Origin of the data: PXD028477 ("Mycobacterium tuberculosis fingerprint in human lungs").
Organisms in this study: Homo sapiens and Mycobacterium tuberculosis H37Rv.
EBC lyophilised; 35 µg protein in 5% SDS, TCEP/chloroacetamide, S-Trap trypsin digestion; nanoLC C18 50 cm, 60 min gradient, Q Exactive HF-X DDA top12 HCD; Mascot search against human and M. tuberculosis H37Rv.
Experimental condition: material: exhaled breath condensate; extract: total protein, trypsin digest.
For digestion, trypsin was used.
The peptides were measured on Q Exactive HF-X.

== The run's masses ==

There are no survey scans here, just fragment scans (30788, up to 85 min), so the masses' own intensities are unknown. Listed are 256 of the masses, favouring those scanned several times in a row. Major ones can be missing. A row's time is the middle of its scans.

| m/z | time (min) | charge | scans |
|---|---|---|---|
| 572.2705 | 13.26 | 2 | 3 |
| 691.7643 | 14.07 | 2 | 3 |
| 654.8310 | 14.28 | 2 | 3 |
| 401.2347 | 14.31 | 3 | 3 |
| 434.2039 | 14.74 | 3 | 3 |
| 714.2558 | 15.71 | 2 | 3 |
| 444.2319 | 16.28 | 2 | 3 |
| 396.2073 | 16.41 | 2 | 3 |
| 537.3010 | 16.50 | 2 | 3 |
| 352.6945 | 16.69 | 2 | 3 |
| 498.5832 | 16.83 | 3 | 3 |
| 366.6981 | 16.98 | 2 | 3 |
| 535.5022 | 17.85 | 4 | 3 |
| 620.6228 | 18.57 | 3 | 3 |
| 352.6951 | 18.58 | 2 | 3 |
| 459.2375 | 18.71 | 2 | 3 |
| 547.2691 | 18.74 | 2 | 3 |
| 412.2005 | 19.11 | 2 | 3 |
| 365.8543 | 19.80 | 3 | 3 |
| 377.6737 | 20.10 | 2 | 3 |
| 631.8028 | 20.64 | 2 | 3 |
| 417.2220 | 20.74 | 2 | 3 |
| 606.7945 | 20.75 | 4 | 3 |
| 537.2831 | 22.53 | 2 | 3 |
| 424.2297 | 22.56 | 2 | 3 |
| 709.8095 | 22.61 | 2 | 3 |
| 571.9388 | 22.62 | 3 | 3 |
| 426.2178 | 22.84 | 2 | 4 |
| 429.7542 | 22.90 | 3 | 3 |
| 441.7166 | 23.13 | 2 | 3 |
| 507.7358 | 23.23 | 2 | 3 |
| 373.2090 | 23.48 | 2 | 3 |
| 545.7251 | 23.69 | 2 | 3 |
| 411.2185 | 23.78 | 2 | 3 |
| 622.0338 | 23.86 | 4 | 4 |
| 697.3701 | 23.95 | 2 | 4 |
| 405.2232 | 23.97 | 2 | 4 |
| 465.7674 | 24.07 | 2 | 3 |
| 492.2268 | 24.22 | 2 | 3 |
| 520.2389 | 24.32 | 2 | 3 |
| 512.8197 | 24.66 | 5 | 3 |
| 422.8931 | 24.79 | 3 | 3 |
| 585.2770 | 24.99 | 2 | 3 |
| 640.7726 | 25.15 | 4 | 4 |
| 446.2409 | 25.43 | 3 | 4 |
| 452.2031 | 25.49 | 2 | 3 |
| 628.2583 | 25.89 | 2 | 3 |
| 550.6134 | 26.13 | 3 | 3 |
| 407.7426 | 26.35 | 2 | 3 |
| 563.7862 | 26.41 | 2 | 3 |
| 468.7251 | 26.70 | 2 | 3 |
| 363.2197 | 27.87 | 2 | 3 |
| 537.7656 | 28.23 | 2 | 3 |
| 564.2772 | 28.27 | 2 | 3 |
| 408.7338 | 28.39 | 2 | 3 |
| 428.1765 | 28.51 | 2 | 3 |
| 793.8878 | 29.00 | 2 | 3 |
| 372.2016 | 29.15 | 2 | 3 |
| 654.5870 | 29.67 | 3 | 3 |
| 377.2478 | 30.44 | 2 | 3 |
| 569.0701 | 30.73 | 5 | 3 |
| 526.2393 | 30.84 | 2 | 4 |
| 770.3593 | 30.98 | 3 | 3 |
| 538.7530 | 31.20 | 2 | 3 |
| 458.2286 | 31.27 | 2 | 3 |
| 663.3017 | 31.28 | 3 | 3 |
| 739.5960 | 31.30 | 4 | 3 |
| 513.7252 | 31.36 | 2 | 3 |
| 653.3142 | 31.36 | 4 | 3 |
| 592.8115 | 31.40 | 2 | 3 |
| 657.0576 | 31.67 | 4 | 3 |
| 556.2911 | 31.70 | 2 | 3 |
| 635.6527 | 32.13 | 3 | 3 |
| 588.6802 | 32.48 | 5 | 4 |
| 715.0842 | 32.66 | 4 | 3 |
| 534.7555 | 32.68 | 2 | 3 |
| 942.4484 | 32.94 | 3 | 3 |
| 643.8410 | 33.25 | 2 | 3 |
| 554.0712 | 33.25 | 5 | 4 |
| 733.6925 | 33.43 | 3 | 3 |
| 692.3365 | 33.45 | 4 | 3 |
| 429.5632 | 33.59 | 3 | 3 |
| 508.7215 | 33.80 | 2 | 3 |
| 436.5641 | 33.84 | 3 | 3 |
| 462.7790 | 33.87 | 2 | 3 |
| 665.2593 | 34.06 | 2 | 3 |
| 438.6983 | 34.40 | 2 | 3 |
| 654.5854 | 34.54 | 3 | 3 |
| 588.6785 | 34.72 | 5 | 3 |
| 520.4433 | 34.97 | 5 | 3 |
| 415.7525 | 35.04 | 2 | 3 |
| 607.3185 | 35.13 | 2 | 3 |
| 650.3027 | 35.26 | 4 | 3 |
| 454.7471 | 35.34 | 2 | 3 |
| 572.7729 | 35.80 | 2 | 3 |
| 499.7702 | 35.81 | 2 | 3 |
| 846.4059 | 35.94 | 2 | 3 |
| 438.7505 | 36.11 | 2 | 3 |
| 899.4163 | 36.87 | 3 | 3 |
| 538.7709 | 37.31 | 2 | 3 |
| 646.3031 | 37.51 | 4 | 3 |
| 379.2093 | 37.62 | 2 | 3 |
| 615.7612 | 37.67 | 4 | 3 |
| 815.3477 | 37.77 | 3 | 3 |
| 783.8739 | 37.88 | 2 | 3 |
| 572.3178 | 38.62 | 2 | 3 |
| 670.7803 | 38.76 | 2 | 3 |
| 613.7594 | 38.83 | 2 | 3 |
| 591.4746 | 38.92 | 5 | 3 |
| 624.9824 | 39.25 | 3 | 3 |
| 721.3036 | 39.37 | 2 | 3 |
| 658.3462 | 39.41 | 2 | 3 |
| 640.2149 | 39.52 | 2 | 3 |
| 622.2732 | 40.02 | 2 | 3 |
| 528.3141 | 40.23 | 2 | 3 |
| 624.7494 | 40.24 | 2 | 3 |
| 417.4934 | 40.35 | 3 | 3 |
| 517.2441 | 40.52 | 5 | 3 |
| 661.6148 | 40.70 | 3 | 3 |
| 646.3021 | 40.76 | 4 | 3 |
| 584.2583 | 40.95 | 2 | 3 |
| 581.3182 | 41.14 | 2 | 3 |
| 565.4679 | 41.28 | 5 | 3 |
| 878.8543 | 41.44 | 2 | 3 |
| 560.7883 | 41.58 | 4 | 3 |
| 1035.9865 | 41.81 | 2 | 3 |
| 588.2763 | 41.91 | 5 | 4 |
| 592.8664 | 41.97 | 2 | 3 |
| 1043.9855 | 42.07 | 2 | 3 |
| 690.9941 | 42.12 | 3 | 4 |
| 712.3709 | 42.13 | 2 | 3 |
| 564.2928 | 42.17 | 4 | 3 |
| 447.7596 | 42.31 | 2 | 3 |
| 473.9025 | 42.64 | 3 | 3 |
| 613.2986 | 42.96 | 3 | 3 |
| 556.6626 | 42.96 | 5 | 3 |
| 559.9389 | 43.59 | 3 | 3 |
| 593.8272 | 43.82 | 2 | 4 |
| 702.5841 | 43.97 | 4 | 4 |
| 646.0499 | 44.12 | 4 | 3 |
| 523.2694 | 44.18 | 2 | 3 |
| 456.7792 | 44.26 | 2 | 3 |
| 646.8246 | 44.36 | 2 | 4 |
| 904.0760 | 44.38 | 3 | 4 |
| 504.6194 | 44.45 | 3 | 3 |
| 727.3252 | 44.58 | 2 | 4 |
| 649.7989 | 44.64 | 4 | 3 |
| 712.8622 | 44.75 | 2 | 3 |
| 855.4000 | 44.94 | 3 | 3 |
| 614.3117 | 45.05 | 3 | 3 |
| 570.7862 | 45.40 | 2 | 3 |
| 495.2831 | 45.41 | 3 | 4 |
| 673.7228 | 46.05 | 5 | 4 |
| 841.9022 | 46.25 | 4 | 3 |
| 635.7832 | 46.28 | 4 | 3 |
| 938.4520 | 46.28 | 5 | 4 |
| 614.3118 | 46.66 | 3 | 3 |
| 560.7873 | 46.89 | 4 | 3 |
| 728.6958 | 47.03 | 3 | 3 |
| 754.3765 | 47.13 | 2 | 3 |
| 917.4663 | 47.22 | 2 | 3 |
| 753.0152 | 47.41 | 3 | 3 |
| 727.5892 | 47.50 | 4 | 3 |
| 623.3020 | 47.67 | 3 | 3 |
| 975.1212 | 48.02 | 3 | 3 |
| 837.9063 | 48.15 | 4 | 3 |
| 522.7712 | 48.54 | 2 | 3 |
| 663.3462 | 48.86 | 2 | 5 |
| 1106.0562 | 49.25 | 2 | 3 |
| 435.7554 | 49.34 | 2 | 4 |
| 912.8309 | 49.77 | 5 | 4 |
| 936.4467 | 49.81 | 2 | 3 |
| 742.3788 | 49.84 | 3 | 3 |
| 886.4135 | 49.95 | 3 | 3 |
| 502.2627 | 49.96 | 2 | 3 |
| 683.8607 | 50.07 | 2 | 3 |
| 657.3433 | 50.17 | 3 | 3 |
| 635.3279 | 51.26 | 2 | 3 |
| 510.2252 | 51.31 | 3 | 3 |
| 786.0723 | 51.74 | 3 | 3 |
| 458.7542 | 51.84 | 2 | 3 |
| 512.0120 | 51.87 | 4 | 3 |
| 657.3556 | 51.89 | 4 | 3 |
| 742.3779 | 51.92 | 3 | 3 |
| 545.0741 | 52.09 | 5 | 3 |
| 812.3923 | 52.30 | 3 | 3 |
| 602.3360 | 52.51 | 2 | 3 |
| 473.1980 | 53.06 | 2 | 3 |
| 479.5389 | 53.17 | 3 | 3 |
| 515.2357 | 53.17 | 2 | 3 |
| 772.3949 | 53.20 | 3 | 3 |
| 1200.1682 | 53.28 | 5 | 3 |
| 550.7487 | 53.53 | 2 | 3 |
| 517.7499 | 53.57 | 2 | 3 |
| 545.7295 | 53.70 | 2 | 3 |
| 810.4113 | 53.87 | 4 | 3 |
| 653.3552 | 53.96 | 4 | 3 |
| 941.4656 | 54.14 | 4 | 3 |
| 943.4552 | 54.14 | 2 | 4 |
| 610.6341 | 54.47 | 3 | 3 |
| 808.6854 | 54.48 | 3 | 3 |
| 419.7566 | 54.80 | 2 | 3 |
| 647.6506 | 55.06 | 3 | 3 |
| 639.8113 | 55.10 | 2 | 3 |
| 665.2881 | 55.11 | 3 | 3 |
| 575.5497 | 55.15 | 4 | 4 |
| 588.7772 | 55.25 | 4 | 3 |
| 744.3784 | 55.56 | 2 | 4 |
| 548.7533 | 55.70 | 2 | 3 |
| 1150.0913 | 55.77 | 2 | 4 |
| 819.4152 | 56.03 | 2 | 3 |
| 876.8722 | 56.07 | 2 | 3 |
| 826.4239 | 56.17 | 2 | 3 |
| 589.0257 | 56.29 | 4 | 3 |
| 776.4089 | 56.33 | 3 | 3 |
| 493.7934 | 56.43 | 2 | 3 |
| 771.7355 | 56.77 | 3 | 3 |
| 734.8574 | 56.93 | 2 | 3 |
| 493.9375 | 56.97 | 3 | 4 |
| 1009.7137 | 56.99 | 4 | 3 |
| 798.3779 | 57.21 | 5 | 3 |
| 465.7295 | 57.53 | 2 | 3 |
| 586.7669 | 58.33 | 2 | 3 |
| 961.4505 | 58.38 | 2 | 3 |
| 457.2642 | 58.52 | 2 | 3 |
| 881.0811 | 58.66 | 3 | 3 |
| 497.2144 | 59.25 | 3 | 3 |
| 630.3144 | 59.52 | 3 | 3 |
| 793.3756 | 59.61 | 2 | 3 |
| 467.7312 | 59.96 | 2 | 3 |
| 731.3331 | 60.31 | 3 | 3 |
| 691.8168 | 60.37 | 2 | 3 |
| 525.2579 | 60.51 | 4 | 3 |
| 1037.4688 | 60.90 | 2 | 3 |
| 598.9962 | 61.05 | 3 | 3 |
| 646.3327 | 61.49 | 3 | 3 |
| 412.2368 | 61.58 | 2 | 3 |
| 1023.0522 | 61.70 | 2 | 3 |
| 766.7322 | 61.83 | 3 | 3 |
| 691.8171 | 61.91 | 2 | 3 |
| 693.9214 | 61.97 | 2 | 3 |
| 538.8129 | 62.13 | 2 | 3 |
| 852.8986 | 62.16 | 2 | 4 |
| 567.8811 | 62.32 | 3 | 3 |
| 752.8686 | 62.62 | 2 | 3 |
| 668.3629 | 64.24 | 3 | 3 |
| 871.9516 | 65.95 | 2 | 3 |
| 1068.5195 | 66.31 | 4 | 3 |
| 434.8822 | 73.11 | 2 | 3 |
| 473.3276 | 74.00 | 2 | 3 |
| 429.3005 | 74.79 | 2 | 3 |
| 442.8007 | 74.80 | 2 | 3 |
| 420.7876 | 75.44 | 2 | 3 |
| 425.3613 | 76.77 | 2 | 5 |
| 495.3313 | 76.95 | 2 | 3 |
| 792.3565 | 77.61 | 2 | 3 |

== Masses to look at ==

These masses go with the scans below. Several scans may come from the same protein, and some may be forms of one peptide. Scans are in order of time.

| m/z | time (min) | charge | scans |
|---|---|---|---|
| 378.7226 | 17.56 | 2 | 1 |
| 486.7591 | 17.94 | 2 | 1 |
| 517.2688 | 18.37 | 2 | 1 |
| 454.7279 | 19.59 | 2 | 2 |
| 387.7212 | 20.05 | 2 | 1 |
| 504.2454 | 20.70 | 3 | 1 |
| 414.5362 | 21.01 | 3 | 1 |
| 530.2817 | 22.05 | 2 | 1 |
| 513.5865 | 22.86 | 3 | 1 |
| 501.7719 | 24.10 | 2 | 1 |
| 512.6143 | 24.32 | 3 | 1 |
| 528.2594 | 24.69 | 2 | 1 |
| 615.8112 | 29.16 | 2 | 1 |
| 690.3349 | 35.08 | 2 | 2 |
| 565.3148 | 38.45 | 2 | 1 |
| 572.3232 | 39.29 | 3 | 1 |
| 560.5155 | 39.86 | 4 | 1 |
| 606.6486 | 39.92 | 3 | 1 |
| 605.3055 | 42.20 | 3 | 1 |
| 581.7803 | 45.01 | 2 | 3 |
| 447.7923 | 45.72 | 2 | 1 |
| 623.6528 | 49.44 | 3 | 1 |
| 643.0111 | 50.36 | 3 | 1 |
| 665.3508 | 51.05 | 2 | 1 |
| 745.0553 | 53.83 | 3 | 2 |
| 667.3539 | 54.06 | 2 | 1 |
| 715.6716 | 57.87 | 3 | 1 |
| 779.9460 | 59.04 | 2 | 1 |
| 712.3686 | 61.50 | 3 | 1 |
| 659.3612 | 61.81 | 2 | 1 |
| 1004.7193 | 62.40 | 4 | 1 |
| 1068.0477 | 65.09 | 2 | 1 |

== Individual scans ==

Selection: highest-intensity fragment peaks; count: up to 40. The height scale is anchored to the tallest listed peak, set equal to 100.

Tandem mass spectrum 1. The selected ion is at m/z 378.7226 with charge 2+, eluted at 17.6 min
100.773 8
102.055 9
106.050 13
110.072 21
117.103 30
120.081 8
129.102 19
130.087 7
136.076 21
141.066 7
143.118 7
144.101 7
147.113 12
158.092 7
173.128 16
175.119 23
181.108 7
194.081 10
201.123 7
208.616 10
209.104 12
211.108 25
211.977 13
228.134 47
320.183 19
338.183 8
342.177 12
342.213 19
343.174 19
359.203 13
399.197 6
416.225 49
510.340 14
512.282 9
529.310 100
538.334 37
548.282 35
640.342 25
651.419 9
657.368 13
Assignments: 175.119 [y1 +R], 359.203 [y3 +PS], 416.225 [y4 +G], 208.616 [y4²⁺], 529.310 [y5 +L], 657.368 [y6 +Q], 228.134 [b2 +VQ], 158.092 [y1-NH3], 342.177 [y3-NH3], 399.197 [y4-NH3], 512.282 [y5-NH3], 640.342 [y6-NH3], 320.183 [y6-H2O²⁺], 211.108 [b2-NH3]
ID: VQLGPSR 99%

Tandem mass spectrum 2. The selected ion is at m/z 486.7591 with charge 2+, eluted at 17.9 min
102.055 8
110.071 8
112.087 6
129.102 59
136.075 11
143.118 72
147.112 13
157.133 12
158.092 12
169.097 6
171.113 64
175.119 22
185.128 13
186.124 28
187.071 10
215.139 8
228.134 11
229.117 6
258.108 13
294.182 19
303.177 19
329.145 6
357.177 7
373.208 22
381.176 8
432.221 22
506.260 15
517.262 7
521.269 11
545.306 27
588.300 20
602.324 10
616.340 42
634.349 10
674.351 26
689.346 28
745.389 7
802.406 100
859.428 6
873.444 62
Assignments: 175.119 [y1 +R], 303.177 [y3 +GA], 432.221 [y4 +E], 545.306 [y5 +L], 616.340 [y6 +A], 745.389 [y7 +E], 802.406 [y8 +G], 873.444 [y9 +A], 171.113 [b2 +VA], 228.134 [b3 +G], 357.177 [b4 +E], 158.092 [y1-NH3], 143.118 [a2], 157.133 [internal-AL-CO], 185.128 [internal-AL], 187.071 [internal-GE], 258.108 [internal-AGE], 329.145 [internal-AGEA], 102.055 [imm. E], 112.087 [imm. R-NH3]
ID: VAGEALEGAR 99%

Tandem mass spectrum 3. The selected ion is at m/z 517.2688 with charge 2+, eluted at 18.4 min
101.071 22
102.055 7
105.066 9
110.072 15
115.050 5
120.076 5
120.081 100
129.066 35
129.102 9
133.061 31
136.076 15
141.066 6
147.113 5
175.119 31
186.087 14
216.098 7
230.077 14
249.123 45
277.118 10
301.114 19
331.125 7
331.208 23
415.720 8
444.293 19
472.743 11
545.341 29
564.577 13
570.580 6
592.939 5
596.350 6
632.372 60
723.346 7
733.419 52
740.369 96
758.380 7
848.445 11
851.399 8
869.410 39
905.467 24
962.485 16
Assignments: 175.119 [y1 +R], 331.208 [y3 +GV], 444.293 [y4 +L], 545.341 [y5 +T], 632.372 [y6 +S], 733.419 [y7 +T], 848.445 [y8 +D], 905.467 [y9 +G], 962.485 [y10 +G], 129.066 [b2 +AG], 186.087 [b3 +G], 301.114 [b4 +D], 415.720 [y8-H2O²⁺], 472.743 [y10-H2O²⁺], 101.071 [a2], 115.050 [internal-GG], 230.077 [internal-GGD], 331.125 [internal-GGDT]
ID: AGGDTSTLGVR 99%

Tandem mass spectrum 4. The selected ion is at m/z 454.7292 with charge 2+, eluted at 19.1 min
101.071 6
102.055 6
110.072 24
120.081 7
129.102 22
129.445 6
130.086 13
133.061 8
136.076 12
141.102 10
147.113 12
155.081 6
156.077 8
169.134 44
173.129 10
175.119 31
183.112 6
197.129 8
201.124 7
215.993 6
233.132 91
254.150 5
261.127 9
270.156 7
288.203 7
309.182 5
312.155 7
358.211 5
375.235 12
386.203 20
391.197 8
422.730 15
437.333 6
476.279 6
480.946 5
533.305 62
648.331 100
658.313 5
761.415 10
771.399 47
Assignments: 175.119 [y1 +R], 288.203 [y2 +L], 375.235 [y3 +S], 476.279 [y4 +T], 533.305 [y5 +G], 648.331 [y6 +D], 761.415 [y7 +I], 261.127 [b2 +M[Oxidation]I], 358.211 [y3-NH3], 197.129 [b2-CH4SO], 312.155 [b3-CH4SO], 233.132 [a2], 422.730 [prec-CH4SO²⁺], 173.129 [internal-SL-CO], 183.112 [internal-SL-H2O], 201.124 [internal-SL]
ID: M[Oxidation]IDGTSLR 99%

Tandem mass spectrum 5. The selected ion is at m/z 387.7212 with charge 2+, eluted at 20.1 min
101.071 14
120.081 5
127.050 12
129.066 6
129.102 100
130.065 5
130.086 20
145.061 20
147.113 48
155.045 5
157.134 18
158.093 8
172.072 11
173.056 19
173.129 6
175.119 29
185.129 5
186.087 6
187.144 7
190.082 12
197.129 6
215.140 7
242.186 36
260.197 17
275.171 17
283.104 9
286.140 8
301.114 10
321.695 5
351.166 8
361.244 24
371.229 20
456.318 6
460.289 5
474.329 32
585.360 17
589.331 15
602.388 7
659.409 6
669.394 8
Assignments: 147.113 [y1 +K], 260.197 [y2 +I], 361.244 [y3 +T], 474.329 [y4 +L], 602.388 [y5 +Q], 659.409 [y6 +G], 173.056 [b2 +DG], 301.114 [b3 +Q], 129.102 [y1-H2O], 130.086 [y1-NH3], 242.186 [y2-H2O], 456.318 [y4-H2O], 585.360 [y5-NH3], 321.695 [y6-NH3²⁺], 155.045 [b2-H2O], 283.104 [b3-H2O], 145.061 [a2], 101.071 [imm. Q]
ID: DGQLTIK 99%

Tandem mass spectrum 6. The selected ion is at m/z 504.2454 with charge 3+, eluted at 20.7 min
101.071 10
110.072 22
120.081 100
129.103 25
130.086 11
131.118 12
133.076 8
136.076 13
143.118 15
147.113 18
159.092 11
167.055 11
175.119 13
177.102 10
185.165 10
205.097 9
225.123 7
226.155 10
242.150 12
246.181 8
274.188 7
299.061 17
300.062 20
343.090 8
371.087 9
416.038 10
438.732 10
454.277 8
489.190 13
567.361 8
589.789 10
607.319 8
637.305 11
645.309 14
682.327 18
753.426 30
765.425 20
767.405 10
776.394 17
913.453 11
Assignments: 147.113 [y1 +K], 776.394 [y7], 913.453 [y8 +H], 589.789 [y11²⁺ +GAH], 682.327 [y13²⁺ +GQ], 205.097 [b2 +FG], 129.103 [y1-H2O], 130.086 [y1-NH3], 645.309 [y12-NH3²⁺], 177.102 [a2], 101.071 [imm. Q], 110.072 [imm. H], 120.081 [imm. F], 159.092 [imm. W]
ID: FGQGAHHGLSEGWK 90%

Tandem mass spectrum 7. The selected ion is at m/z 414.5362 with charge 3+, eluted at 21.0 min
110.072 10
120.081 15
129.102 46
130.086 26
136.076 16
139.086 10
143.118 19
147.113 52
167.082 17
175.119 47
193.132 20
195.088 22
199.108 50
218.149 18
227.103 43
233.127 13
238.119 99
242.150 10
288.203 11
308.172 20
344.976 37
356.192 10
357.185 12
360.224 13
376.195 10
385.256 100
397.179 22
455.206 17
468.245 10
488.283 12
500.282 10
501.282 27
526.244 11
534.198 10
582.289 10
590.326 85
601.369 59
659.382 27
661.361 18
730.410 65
Assignments: 175.119 [y1 +R], 288.203 [y2 +L], 385.256 [y3 +P], 193.132 [y3²⁺], 500.282 [y4 +D], 195.088 [b2 +GH], 308.172 [b3 +L], 455.206 [b4 +M[Oxidation]], 526.244 [b5 +A], 110.072 [imm. H]
ID: GHLM[Oxidation]ADTDPLR 99%

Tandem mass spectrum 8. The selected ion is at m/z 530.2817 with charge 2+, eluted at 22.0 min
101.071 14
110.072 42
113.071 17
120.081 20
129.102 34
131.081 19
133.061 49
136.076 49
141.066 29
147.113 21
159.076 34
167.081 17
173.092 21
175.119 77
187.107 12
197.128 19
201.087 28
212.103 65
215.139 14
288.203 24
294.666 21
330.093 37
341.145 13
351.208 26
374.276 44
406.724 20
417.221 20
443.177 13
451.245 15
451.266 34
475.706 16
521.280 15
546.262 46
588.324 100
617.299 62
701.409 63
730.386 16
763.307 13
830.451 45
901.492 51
Assignments: 175.119 [y1 +R], 288.203 [y2 +L], 451.266 [y3 +Y], 588.324 [y4 +H], 294.666 [y4²⁺], 701.409 [y5 +L], 351.208 [y5²⁺], 830.451 [y6 +E], 901.492 [y7 +A], 451.245 [y7²⁺], 159.076 [b2 +GT], 406.724 [y6-H2O²⁺], 141.066 [b2-H2O], 212.103 [b3-H2O], 341.145 [b4-H2O], 131.081 [a2], 521.280 [prec-H2O²⁺], 173.092 [internal-TA], 201.087 [internal-AE], 110.072 [imm. H], 136.076 [imm. Y]
ID: GTAELHYLR 99%

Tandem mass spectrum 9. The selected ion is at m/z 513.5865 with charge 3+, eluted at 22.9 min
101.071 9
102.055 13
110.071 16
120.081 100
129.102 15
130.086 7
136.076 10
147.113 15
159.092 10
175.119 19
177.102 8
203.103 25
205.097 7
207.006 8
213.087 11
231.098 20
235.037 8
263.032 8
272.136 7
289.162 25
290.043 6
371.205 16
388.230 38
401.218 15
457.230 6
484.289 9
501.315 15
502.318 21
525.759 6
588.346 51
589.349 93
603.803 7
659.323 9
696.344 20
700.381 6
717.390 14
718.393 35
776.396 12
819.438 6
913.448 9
Assignments: 147.113 [y1 +K], 776.396 [y7], 913.448 [y8 +H], 457.230 [y8²⁺], 525.759 [y9²⁺ +H], 603.803 [y11²⁺ +GV], 696.344 [y13²⁺ +GQ], 205.097 [b2 +FG], 129.102 [y1-H2O], 130.086 [y1-NH3], 659.323 [y12-NH3²⁺], 177.102 [a2], 101.071 [imm. Q], 102.055 [imm. E], 110.071 [imm. H], 120.081 [imm. F], 159.092 [imm. W]
ID: FGQGVHHGLSEGWK 99%

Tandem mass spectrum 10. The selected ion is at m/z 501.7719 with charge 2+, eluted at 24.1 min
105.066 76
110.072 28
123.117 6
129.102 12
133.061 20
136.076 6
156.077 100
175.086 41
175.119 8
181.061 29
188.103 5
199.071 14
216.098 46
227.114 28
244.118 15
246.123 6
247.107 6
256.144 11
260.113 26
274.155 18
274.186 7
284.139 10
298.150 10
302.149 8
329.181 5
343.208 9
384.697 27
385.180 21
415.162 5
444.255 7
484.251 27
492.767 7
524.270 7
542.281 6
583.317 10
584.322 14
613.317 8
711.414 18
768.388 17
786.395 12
Assignments: 175.119 [y1 +R], 343.208 [y3 +PA], 444.255 [y4 +T], 711.414 [y7 +GPL], 492.767 [prec-H2O²⁺], 136.076 [imm. Y]
ID: QYGPLTPAR 90%

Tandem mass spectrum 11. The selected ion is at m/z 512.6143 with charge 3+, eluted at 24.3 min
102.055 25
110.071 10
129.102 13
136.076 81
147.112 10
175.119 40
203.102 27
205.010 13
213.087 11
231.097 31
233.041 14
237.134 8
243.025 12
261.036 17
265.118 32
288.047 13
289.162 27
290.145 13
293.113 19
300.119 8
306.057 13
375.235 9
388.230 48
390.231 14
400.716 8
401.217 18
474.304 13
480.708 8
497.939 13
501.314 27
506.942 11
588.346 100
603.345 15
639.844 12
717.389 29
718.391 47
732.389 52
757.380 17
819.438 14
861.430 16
Assignments: 175.119 [y1 +R], 390.231 [y6²⁺], 639.844 [y10²⁺], 757.380 [b6], 289.162 [y4-H2O²⁺], 506.942 [prec-NH3³⁺], 102.055 [imm. E], 136.076 [imm. Y]
ID: TRLEQEIATYRR 60%

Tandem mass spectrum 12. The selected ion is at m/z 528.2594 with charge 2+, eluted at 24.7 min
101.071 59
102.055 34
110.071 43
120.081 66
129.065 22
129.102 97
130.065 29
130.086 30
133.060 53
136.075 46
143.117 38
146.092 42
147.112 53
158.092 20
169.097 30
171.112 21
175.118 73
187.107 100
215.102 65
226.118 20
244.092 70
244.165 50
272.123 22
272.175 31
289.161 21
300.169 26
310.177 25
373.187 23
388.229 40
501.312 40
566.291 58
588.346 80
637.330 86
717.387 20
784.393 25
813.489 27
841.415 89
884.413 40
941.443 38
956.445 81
Assignments: 147.112 [y1 +K], 310.177 [y2 +Y], 566.291 [y5 +GAQ], 637.330 [y6 +A], 784.393 [y7 +F], 841.415 [y8 +G], 956.445 [y9 +D], 215.102 [b2 +VD], 272.123 [b3 +G], 129.102 [y1-H2O], 130.086 [y1-NH3], 187.107 [a2], 129.065 [internal-AG], 101.071 [imm. Q], 120.081 [imm. F], 136.075 [imm. Y]
ID: VDGFAGAQYK 99%

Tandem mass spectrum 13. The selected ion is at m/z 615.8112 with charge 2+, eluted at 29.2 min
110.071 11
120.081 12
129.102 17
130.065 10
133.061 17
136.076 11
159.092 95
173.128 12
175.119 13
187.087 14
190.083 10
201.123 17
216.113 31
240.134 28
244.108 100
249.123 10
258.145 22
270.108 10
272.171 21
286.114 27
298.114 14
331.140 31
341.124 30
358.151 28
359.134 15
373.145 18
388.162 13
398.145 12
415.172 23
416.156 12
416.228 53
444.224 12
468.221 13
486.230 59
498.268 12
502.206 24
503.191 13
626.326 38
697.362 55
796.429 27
Assignments: 175.119 [y1 +R], 272.171 [y2 +P], 498.268 [y4 +PE], 626.326 [y6 +GA], 697.362 [y7 +A], 796.429 [y8 +V], 270.108 [b3-H2O], 120.081 [imm. F]
ID: ADTFVAGAPEPR 99%

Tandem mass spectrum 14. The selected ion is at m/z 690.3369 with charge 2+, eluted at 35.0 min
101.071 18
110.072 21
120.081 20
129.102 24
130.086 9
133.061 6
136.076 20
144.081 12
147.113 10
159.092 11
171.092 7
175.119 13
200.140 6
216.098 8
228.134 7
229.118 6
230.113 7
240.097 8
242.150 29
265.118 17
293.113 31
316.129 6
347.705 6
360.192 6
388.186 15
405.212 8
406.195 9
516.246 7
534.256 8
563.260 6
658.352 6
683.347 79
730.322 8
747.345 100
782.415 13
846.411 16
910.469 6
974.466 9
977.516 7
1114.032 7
Assignments: 175.119 [y1 +R], 563.260 [y5], 747.345 [y7 +PS], 846.411 [y8 +V], 974.466 [y9 +Q], 293.113 [b2 +EY], 406.195 [b3 +L], 534.256 [b4 +Q], 683.347 [y7-CH4SO], 730.322 [y7-NH3], 782.415 [y8-CH4SO], 910.469 [y9-CH4SO], 388.186 [b3-H2O], 516.246 [b4-H2O], 265.118 [a2], 200.140 [internal-QV-CO], 228.134 [internal-QV], 242.150 [internal-LQ], 405.212 [internal-YLQ], 101.071 [imm. Q], 136.076 [imm. Y]
ID: EYLQVPSPSM[Oxidation]GR 90%; alternatively EYLQVPSP[Oxidation]SMGR 10%
Positional isomers that this scan does not fully resolve.

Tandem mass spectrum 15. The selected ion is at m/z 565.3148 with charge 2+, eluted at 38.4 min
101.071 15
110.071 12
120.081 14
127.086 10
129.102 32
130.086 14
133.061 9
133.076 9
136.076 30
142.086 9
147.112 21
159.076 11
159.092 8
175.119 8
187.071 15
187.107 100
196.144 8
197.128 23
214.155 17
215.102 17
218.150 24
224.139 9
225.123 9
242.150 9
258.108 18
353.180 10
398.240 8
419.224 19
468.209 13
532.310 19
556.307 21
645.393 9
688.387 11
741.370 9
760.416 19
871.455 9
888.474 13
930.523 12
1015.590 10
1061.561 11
Assignments: 147.112 [y1 +K], 218.150 [y2 +A], 419.224 [y4 +SN], 532.310 [y5 +L], 645.393 [y6 +L], 760.416 [y7 +D], 888.474 [y8 +Q], 242.150 [b2 +QL], 129.102 [y1-H2O], 130.086 [y1-NH3], 871.455 [y8-NH3], 224.139 [b2-H2O], 225.123 [b2-NH3], 353.180 [b3-NH3], 468.209 [b4-NH3], 101.071 [a1], 214.155 [a2], 556.307 [prec-H2O²⁺]
ID: QLQDLLSNAK 99%

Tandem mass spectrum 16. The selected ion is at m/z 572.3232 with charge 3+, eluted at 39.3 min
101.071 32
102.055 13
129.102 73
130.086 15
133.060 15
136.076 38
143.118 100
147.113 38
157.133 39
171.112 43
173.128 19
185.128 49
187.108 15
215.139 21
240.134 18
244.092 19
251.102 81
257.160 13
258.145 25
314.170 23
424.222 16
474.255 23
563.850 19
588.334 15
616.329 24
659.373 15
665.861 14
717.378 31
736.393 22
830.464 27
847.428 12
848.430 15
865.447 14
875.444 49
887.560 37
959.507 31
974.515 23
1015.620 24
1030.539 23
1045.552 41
Assignments: 147.113 [y1 +K], 474.255 [y4 +PTE], 659.373 [y6 +GK], 875.444 [y8 +SE], 974.515 [y9 +V], 1045.552 [y10 +A], 616.329 [y12²⁺ +SV], 665.861 [y13²⁺ +V], 171.112 [b2 +GI], 129.102 [y1-H2O], 130.086 [y1-NH3], 258.145 [y2-H2O], 143.118 [a2], 102.055 [imm. E]
ID: GILTVSVAVSEGKPTEK 99%
Likely co-fragmented peptide: LAELEEALQK (2+), giving 185.128 [b2], 314.170 [b3], 588.334 [y5], 717.378 [y6], 830.464 [y7], 959.507 [y8], 1030.539 [y9]

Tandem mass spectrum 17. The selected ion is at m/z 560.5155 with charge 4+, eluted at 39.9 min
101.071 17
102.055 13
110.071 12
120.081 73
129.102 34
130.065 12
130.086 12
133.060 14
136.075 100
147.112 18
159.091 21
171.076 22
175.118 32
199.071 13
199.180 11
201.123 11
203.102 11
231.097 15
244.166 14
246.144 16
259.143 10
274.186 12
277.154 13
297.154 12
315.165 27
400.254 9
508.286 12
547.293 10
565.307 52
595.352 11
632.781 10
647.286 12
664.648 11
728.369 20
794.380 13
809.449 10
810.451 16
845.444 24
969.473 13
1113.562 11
Assignments: 175.118 [y1 +R], 274.186 [y2 +V], 508.286 [y4 +SF], 565.307 [y5 +G], 728.369 [y6 +Y], 231.097 [b2 +TE], 647.286 [b11²⁺], 547.293 [y5-H2O], 203.102 [a2], 101.071 [imm. Q], 102.055 [imm. E], 120.081 [imm. F], 136.075 [imm. Y]
ID: TEQKDFDGRSEFAYGSFVR 90%

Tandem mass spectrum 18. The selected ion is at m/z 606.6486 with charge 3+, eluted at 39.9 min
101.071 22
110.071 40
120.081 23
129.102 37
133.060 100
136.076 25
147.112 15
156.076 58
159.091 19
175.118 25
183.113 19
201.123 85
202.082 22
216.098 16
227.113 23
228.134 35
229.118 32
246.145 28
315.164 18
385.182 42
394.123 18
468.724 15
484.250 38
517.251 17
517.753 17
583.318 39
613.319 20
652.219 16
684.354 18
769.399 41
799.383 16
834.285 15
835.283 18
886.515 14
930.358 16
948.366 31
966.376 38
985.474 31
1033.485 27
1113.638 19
Assignments: 175.118 [y1 +R], 613.319 [y5], 684.354 [y6 +A], 799.383 [y7 +D], 468.724 [y8²⁺ +H], 1033.485 [y9 +P], 517.251 [y9²⁺], 229.118 [b2 +DI], 201.123 [a2], 101.071 [imm. Q], 110.071 [imm. H], 120.081 [imm. F], 517.753 [y9²⁺ isotope]
ID: DIQLITTPHDAPGFHR 90%

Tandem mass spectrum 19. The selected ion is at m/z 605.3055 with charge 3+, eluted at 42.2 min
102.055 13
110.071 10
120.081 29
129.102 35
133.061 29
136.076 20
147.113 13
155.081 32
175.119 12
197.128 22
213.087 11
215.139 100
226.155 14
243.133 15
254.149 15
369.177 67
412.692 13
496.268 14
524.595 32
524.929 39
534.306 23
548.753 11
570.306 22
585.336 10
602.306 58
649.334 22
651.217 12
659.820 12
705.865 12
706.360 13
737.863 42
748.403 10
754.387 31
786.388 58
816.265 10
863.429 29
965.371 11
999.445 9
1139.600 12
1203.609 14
Assignments: 175.119 [y1 +R], 534.306 [y4 +IM[Oxidation]V], 649.334 [y5 +D], 748.403 [y6 +V], 863.429 [y7 +D], 1203.609 [y10 +PDK], 602.306 [y10²⁺], 659.820 [y11²⁺ +D], 737.863 [y13²⁺ +GV], 786.388 [y14²⁺ +P], 524.595 [y14³⁺], 243.133 [b2 +EL], 585.336 [y5-CH4SO], 1139.600 [y10-CH4SO], 570.306 [y10-CH4SO²⁺], 705.865 [y13-CH4SO²⁺], 754.387 [y14-CH4SO²⁺], 102.055 [a1], 215.139 [a2], 155.081 [internal-PG], 213.087 [internal-DP], 254.149 [internal-PGV], 369.177 [internal-PGVD], 524.929 [y14³⁺ isotope]
ID: ELPGVDPDKDVDIM[Oxidation]VR 99%

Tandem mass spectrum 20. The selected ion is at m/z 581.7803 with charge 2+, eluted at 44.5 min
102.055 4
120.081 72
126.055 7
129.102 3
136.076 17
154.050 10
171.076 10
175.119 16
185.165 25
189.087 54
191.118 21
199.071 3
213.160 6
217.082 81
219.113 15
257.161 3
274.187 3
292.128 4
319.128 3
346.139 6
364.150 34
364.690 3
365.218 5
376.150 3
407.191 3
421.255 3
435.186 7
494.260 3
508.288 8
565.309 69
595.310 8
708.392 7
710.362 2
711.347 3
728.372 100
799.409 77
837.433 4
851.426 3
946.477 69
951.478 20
Relative to scan 17, the neutral mass is about 1076.49 Da lighter. Recurring here: that scan's y1, y2, y4, y5 and y6.
Assignments: 175.119 [y1 +R], 274.187 [y2 +V], 421.255 [y3 +F], 508.288 [y4 +S], 565.309 [y5 +G], 728.372 [y6 +Y], 364.690 [y6²⁺], 799.409 [y7 +A], 946.477 [y8 +F], 217.082 [b2 +SE], 364.150 [b3 +F], 435.186 [b4 +A], 257.161 [y2-NH3], 710.362 [y6-H2O], 711.347 [y6-NH3], 199.071 [b2-H2O], 346.139 [b3-H2O], 189.087 [a2], 407.191 [a4], 191.118 [internal-FA-CO], 219.113 [internal-FA], 292.128 [internal-AYG], 102.055 [imm. E], 120.081 [imm. F], 136.076 [imm. Y]
ID: SEFAYGSFVR 99%

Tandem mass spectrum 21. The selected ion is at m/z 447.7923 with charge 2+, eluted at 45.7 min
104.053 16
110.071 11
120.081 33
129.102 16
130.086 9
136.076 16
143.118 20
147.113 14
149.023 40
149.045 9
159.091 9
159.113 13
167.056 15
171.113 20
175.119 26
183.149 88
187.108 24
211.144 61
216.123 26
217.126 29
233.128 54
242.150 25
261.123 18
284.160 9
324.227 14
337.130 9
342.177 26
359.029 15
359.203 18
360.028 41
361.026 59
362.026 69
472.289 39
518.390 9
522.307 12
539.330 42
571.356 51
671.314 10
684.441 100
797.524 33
Assignments: 175.119 [y1 +R], 359.203 [y3 +PS], 472.289 [y4 +I], 571.356 [y5 +V], 684.441 [y6 +L], 797.524 [y7 +L], 211.144 [b2 +PL], 324.227 [b3 +L], 342.177 [y3-NH3], 183.149 [a2]
ID: PLLVIPSR 99%

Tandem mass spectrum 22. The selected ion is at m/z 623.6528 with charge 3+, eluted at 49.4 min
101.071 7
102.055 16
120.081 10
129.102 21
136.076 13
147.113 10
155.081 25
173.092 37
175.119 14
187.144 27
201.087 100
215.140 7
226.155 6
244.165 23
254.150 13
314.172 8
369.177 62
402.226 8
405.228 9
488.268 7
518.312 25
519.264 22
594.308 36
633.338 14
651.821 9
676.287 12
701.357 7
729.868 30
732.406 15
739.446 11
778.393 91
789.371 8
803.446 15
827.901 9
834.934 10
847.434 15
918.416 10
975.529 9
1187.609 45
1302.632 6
Assignments: 175.119 [y1 +R], 405.228 [y3 +MV], 518.312 [y4 +I], 633.338 [y5 +D], 732.406 [y6 +V], 847.434 [y7 +D], 975.529 [y8 +K], 488.268 [y8²⁺], 1187.609 [y10 +PD], 594.308 [y10²⁺], 1302.632 [y11 +D], 651.821 [y11²⁺], 701.357 [y12²⁺ +V], 729.868 [y13²⁺ +G], 778.393 [y14²⁺ +P], 519.264 [y14³⁺], 834.934 [y15²⁺ +L], 201.087 [b2 +AE], 314.172 [b3 +L], 173.092 [a2], 155.081 [internal-PG], 254.150 [internal-PGV], 369.177 [internal-PGVD], 102.055 [imm. E]
ID: AELPGVDPDKDVDIMVR 99%

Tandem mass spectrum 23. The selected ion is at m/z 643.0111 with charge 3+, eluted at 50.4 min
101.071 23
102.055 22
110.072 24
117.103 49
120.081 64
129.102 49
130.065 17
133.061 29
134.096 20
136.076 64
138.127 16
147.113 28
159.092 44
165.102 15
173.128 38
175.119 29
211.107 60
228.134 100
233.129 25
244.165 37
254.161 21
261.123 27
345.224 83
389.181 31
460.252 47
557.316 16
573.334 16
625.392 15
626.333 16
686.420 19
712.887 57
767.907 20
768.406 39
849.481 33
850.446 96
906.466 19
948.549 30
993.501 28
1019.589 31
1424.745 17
Assignments: 175.119 [y1 +R], 345.224 [y3 +GL], 460.252 [y4 +D], 573.334 [y5 +L], 686.420 [y6 +L], 849.481 [y7 +Y], 948.549 [y8 +V], 1019.589 [y9 +A], 712.887 [y14²⁺], 850.446 [y16²⁺ +FQ], 228.134 [b2 +VQ], 767.907 [y15-H2O²⁺], 768.406 [y15-NH3²⁺], 211.107 [b2-NH3], 101.071 [imm. Q], 110.072 [imm. H], 120.081 [imm. F], 136.076 [imm. Y]
ID: VQFQGGGPHAVYLLDGLR 99%

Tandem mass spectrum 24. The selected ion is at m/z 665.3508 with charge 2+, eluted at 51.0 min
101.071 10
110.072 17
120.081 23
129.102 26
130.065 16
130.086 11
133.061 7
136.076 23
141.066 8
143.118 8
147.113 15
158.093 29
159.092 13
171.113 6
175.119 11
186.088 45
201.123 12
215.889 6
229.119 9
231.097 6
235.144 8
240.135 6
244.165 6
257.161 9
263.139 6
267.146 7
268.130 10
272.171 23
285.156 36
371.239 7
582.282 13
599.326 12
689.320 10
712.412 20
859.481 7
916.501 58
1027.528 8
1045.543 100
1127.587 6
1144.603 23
Assignments: 175.119 [y1 +R], 272.171 [y2 +P], 371.239 [y3 +V], 599.326 [y5 +NN], 712.412 [y6 +L], 859.481 [y7 +F], 916.501 [y8 +G], 1045.543 [y9 +E], 1144.603 [y10 +V], 186.088 [b2 +NA], 285.156 [b3 +V], 1027.528 [y9-H2O], 1127.587 [y10-NH3], 267.146 [b3-H2O], 268.130 [b3-NH3], 158.093 [a2], 257.161 [a3], 143.118 [internal-AV-CO], 171.113 [internal-AV], 201.123 [internal-VE-CO], 229.119 [internal-VE], 120.081 [imm. F]
ID: NAVEGFLNNVPR 99%

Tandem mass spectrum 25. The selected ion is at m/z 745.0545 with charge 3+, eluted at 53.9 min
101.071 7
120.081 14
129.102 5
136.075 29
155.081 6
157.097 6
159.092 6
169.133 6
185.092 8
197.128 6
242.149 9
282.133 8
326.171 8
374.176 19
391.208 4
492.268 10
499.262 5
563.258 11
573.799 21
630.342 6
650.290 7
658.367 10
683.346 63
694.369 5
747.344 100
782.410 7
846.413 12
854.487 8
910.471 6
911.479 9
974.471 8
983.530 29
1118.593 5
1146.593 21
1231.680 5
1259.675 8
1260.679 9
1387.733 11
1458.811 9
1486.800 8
Against scan 14, the neutral mass is about 853.48 Da heavier. Recurring here: that scan's y5, y7, y8 and y9. Moved by the same mass: scan 14's b2 to 1146.593 (b10 here), b3 to 1259.675 (b11 here), b4 to 1387.733 (b12 here).
Assignments: 563.258 [y5], 282.133 [y5²⁺], 650.290 [y6 +S], 747.344 [y7 +P], 374.176 [y7²⁺], 846.413 [y8 +V], 974.471 [y9 +Q], 391.208 [b3 +FSR], 658.367 [b6 +PGL], 854.487 [b8 +PV], 983.530 [b9 +E], 492.268 [b9²⁺], 1146.593 [b10 +Y], 573.799 [b10²⁺], 1259.675 [b11 +L], 630.342 [b11²⁺], 1387.733 [b12 +Q], 694.369 [b12²⁺], 1486.800 [b13 +V], 499.262 [y5-CH4SO], 683.346 [y7-CH4SO], 782.410 [y8-CH4SO], 910.471 [y9-CH4SO], 1118.593 [a10], 1231.680 [a11], 1458.811 [a13], 155.081 [internal-PG], 157.097 [internal-PS-CO], 169.133 [internal-PV-CO], 185.092 [internal-PS], 197.128 [internal-PV], 242.149 [internal-LQ], 326.171 [internal-PVE], 101.071 [imm. Q], 120.081 [imm. F], 136.075 [imm. Y], 1260.679 [b11 isotope]
ID: FSRPGLPVEYLQVPSPSM[Oxidation]GR 99%

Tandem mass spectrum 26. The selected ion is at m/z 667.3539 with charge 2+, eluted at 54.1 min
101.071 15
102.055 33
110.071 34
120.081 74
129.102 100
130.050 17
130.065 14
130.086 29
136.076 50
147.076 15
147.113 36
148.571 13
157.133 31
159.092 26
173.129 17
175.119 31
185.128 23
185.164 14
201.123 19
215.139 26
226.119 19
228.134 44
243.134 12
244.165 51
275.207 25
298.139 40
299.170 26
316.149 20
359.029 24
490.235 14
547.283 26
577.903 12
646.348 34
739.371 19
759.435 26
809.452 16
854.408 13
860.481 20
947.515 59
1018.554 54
Assignments: 175.119 [y1 +R], 547.283 [y5], 646.348 [y6 +V], 759.435 [y7 +L], 860.481 [y8 +T], 947.515 [y9 +S], 1018.554 [y10 +A], 316.149 [b3 +DSL], 298.139 [b3-H2O], 102.055 [imm. E]
ID: DSLASTLVAATER 99%

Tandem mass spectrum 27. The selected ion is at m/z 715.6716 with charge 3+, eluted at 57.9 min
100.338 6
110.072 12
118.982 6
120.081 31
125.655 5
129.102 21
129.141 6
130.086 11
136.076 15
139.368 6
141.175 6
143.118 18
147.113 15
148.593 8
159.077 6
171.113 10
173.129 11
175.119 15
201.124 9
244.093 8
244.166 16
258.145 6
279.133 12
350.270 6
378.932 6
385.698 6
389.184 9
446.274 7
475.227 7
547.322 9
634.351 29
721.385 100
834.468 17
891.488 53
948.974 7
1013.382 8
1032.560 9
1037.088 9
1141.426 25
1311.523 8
Assignments: 175.119 [y1 +R], 446.274 [y4 +ASL], 547.322 [y5 +T], 634.351 [y6 +S], 721.385 [y7 +S], 834.468 [y8 +I], 891.488 [y9 +G], 1013.382 [b9], 1141.426 [b11 +AG], 1311.523 [b13 +LG], 143.118 [internal-GL-CO], 159.077 [internal-AS], 171.113 [internal-GL], 173.129 [internal-LS-CO], 201.124 [internal-LS], 244.093 [internal-DAG], 258.145 [internal-GIS], 120.081 [imm. F]
ID: AGAFC[Cysteinyl]LSEDAGLGISSTASLR 35%

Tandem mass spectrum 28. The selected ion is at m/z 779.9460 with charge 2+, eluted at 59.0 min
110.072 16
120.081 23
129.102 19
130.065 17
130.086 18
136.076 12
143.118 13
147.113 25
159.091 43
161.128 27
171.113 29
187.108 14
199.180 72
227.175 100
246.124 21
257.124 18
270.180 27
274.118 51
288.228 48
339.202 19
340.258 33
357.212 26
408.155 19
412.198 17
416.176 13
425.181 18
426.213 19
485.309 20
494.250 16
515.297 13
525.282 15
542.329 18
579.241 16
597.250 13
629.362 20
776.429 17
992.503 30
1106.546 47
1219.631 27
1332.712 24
Assignments: 147.113 [y1 +K], 485.309 [y4 +PQI], 542.329 [y5 +G], 629.362 [y6 +S], 776.429 [y7 +F], 992.503 [y9 +SE], 1106.546 [y10 +N], 1219.631 [y11 +L], 1332.712 [y12 +L], 227.175 [b2 +II], 340.258 [b3 +L], 129.102 [y1-H2O], 130.086 [y1-NH3], 199.180 [a2], 339.202 [internal-PQI], 120.081 [imm. F]
ID: IILLNSEFSGPQIK 99%

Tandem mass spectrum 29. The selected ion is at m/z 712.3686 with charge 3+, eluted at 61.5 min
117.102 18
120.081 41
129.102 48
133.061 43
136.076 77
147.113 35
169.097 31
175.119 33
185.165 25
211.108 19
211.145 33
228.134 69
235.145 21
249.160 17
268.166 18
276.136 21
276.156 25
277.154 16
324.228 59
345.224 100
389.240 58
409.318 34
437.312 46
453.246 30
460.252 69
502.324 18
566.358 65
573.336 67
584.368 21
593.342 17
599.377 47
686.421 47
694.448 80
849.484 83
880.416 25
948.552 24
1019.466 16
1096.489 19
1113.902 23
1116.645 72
Assignments: 175.119 [y1 +R], 345.224 [y3 +GL], 460.252 [y4 +D], 573.336 [y5 +L], 686.421 [y6 +L], 849.484 [y7 +Y], 948.552 [y8 +V], 1116.645 [y10 +PA], 228.134 [b2 +VQ], 211.108 [b2-NH3], 169.097 [internal-PA], 249.160 [internal-YL-CO], 268.166 [internal-PAV], 276.136 [internal-QF], 277.154 [internal-YL], 120.081 [imm. F], 136.076 [imm. Y]
ID: VQFQSGGNNSPAVYLLDGLR 90%

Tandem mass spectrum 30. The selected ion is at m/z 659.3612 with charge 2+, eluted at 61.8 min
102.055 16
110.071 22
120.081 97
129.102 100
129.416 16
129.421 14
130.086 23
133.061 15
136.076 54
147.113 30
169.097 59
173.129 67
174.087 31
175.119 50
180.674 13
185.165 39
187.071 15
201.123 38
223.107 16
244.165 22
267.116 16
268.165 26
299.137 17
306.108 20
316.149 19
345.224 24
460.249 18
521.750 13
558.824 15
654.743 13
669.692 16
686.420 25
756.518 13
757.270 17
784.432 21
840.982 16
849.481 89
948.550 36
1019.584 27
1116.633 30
Relative to scan 29, this peptide measures about 817.38 Da lighter. Shared peaks include that scan's y1, y3, y4, y6, y7, y8 and y10.
Assignments: 175.119 [y1 +R], 345.224 [y3 +GL], 460.249 [y4 +D], 686.420 [y6 +LL], 849.481 [y7 +Y], 948.550 [y8 +V], 1019.584 [y9 +A], 1116.633 [y10 +P], 558.824 [y10²⁺], 299.137 [b3 +NSP], 174.087 [a2], 268.165 [internal-PAV], 136.076 [imm. Y]
ID: NSPAVYLLDGLR 99%

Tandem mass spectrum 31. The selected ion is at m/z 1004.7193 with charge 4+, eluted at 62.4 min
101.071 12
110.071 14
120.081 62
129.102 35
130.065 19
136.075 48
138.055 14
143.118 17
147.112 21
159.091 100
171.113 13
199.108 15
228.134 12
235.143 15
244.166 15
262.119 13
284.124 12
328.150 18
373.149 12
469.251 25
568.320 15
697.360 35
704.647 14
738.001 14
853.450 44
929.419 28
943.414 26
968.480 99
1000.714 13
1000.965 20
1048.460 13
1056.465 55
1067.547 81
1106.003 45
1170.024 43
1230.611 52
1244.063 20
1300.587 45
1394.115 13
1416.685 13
Assignments: none
ID: no peptide assigned

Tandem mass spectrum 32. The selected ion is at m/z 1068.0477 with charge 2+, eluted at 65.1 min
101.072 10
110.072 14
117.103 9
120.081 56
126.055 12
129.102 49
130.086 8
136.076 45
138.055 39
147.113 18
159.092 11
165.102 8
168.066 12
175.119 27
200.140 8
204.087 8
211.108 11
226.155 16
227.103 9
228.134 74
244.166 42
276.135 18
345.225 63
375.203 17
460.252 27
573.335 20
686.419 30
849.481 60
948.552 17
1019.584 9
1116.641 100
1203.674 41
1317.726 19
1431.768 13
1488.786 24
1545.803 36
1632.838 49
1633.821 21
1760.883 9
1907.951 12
The same neutral mass as scan 29, at another charge, but 4 min later. The peaks in common include scan 29's y1, y3, y4, y5, y6, y7, y8 and y10.
Assignments: 175.119 [y1 +R], 345.225 [y3 +GL], 460.252 [y4 +D], 573.335 [y5 +L], 686.419 [y6 +L], 849.481 [y7 +Y], 948.552 [y8 +V], 1019.584 [y9 +A], 1116.641 [y10 +P], 1203.674 [y11 +S], 1317.726 [y12 +N], 1431.768 [y13 +N], 1488.786 [y14 +G], 1545.803 [y15 +G], 1632.838 [y16 +S], 1760.883 [y17 +Q], 1907.951 [y18 +F], 228.134 [b2 +VQ], 375.203 [b3 +F], 211.108 [b2-NH3], 200.140 [a2], 276.135 [internal-QF], 101.072 [imm. Q], 120.081 [imm. F], 136.076 [imm. Y]
ID: VQFQSGGNNSPAVYLLDGLR 99%

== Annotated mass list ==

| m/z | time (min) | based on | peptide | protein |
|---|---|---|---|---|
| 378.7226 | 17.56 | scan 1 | VQLGPSR | Conserved protein (O53404) |
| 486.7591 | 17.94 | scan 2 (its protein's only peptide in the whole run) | VAGEALEGAR | echA5 (rests on one peptide) |
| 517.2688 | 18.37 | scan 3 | AGGDTSTLGVR | Possible conserved transmembrane alanine and glycine rich protein (I6XF52) |
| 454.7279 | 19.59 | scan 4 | M[Oxidation]IDGTSLR | pknD |
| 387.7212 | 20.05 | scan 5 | DGQLTIK | hspX |
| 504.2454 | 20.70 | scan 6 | FGQGAHHGLSEGWK | SBSN |
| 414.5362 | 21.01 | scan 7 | GHLM[Oxidation]ADTDPLR | kgd |
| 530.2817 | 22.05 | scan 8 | GTAELHYLR | fadD2 |
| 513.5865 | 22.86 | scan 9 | FGQGVHHGLSEGWK | SBSN |
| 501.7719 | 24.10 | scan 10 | QYGPLTPAR | pknD |
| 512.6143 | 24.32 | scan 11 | TRLEQEIATYRR (uncertain) | KRT14 (or a close relative), if the peptide is right |
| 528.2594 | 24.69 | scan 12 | VDGFAGAQYK | kgd |
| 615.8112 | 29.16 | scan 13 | ADTFVAGAPEPR | Conserved protein (O05861) |
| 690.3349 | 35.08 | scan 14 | EYLQVPSPSM[Oxidation]GR (site uncertain) | fbpB (or a close relative) |
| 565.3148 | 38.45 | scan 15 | QLQDLLSNAK | greA |
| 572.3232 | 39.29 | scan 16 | GILTVSVAVSEGKPTEK | hspX |
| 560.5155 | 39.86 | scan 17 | TEQKDFDGRSEFAYGSFVR | hspX |
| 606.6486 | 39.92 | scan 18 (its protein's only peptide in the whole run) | DIQLITTPHDAPGFHR | rmlA (rests on one peptide) |
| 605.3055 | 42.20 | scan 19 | ELPGVDPDKDVDIM[Oxidation]VR | hspX |
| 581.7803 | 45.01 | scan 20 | SEFAYGSFVR | hspX |
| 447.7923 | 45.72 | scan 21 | PLLVIPSR | eccE5 |
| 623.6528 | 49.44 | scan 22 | AELPGVDPDKDVDIMVR | hspX |
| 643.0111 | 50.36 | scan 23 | VQFQGGGPHAVYLLDGLR | fbpC |
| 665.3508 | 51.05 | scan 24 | NAVEGFLNNVPR | fadD31 |
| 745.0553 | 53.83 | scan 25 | FSRPGLPVEYLQVPSPSM[Oxidation]GR | fbpB (or a close relative) |
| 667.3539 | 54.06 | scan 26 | DSLASTLVAATER | eccE5 |
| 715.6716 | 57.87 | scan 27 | AGAFC[Cysteinyl]LSEDAGLGISSTASLR (only a guess) | A2M (or a close relative), if the peptide is right |
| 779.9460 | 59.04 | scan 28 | IILLNSEFSGPQIK | fadD2 |
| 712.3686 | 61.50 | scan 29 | VQFQSGGNNSPAVYLLDGLR | fbpB |
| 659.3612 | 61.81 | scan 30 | NSPAVYLLDGLR | fbpB |
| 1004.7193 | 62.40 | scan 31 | no label | - |
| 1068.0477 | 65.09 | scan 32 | VQFQSGGNNSPAVYLLDGLR | fbpB |

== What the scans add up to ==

- Scans 4 and 10: 2 peptides of Serine/threonine-protein kinase PknD (pknD, P9WI79, Mycobacterium tuberculosis). These scans cover residues 94-101 and 106-114 of its 664 residues.
- Scans 5, 16, 17, 19, 20 and 22: 6 peptides of Alpha-crystallin (hspX, P9WMK1, Mycobacterium tuberculosis). These scans cover residues 55-78, 82-100 and 120-136 of its 144 residues.
- Scans 6 and 9: 2 peptides of Suprabasin (SBSN, Q6UWP8, Homo sapiens). These scans cover residues 206-219 and 260-273 of its 590 residues.
- Scans 7 and 12: 2 peptides of Multifunctional 2-oxoglutarate metabolism enzyme (kgd, P9WIS5, Mycobacterium tuberculosis). These scans cover residues 383-393 and 423-432 of its 1231 residues.
- Scans 8 and 28: 2 peptides of Long-chain-fatty-acid--CoA ligase FadD13 (fadD2, P95227, Mycobacterium tuberculosis). These scans cover residues 26-34 and 138-151 of its 560 residues.
- Scans 14, 25, 29, 30 and 32: 4 peptides of Diacylglycerol acyltransferase/mycolyltransferase Ag85B (fbpB, P9WQP1, Mycobacterium tuberculosis). These scans cover residues 41-60 and 64-83 of its 325 residues. 2 of the peptides could also come from a close relative.
- Scans 21 and 26: 2 peptides of ESX-5 secretion system protein EccE5 (eccE5, P9WJE3, Mycobacterium tuberculosis). These scans cover residues 225-237 and 373-380 of its 406 residues.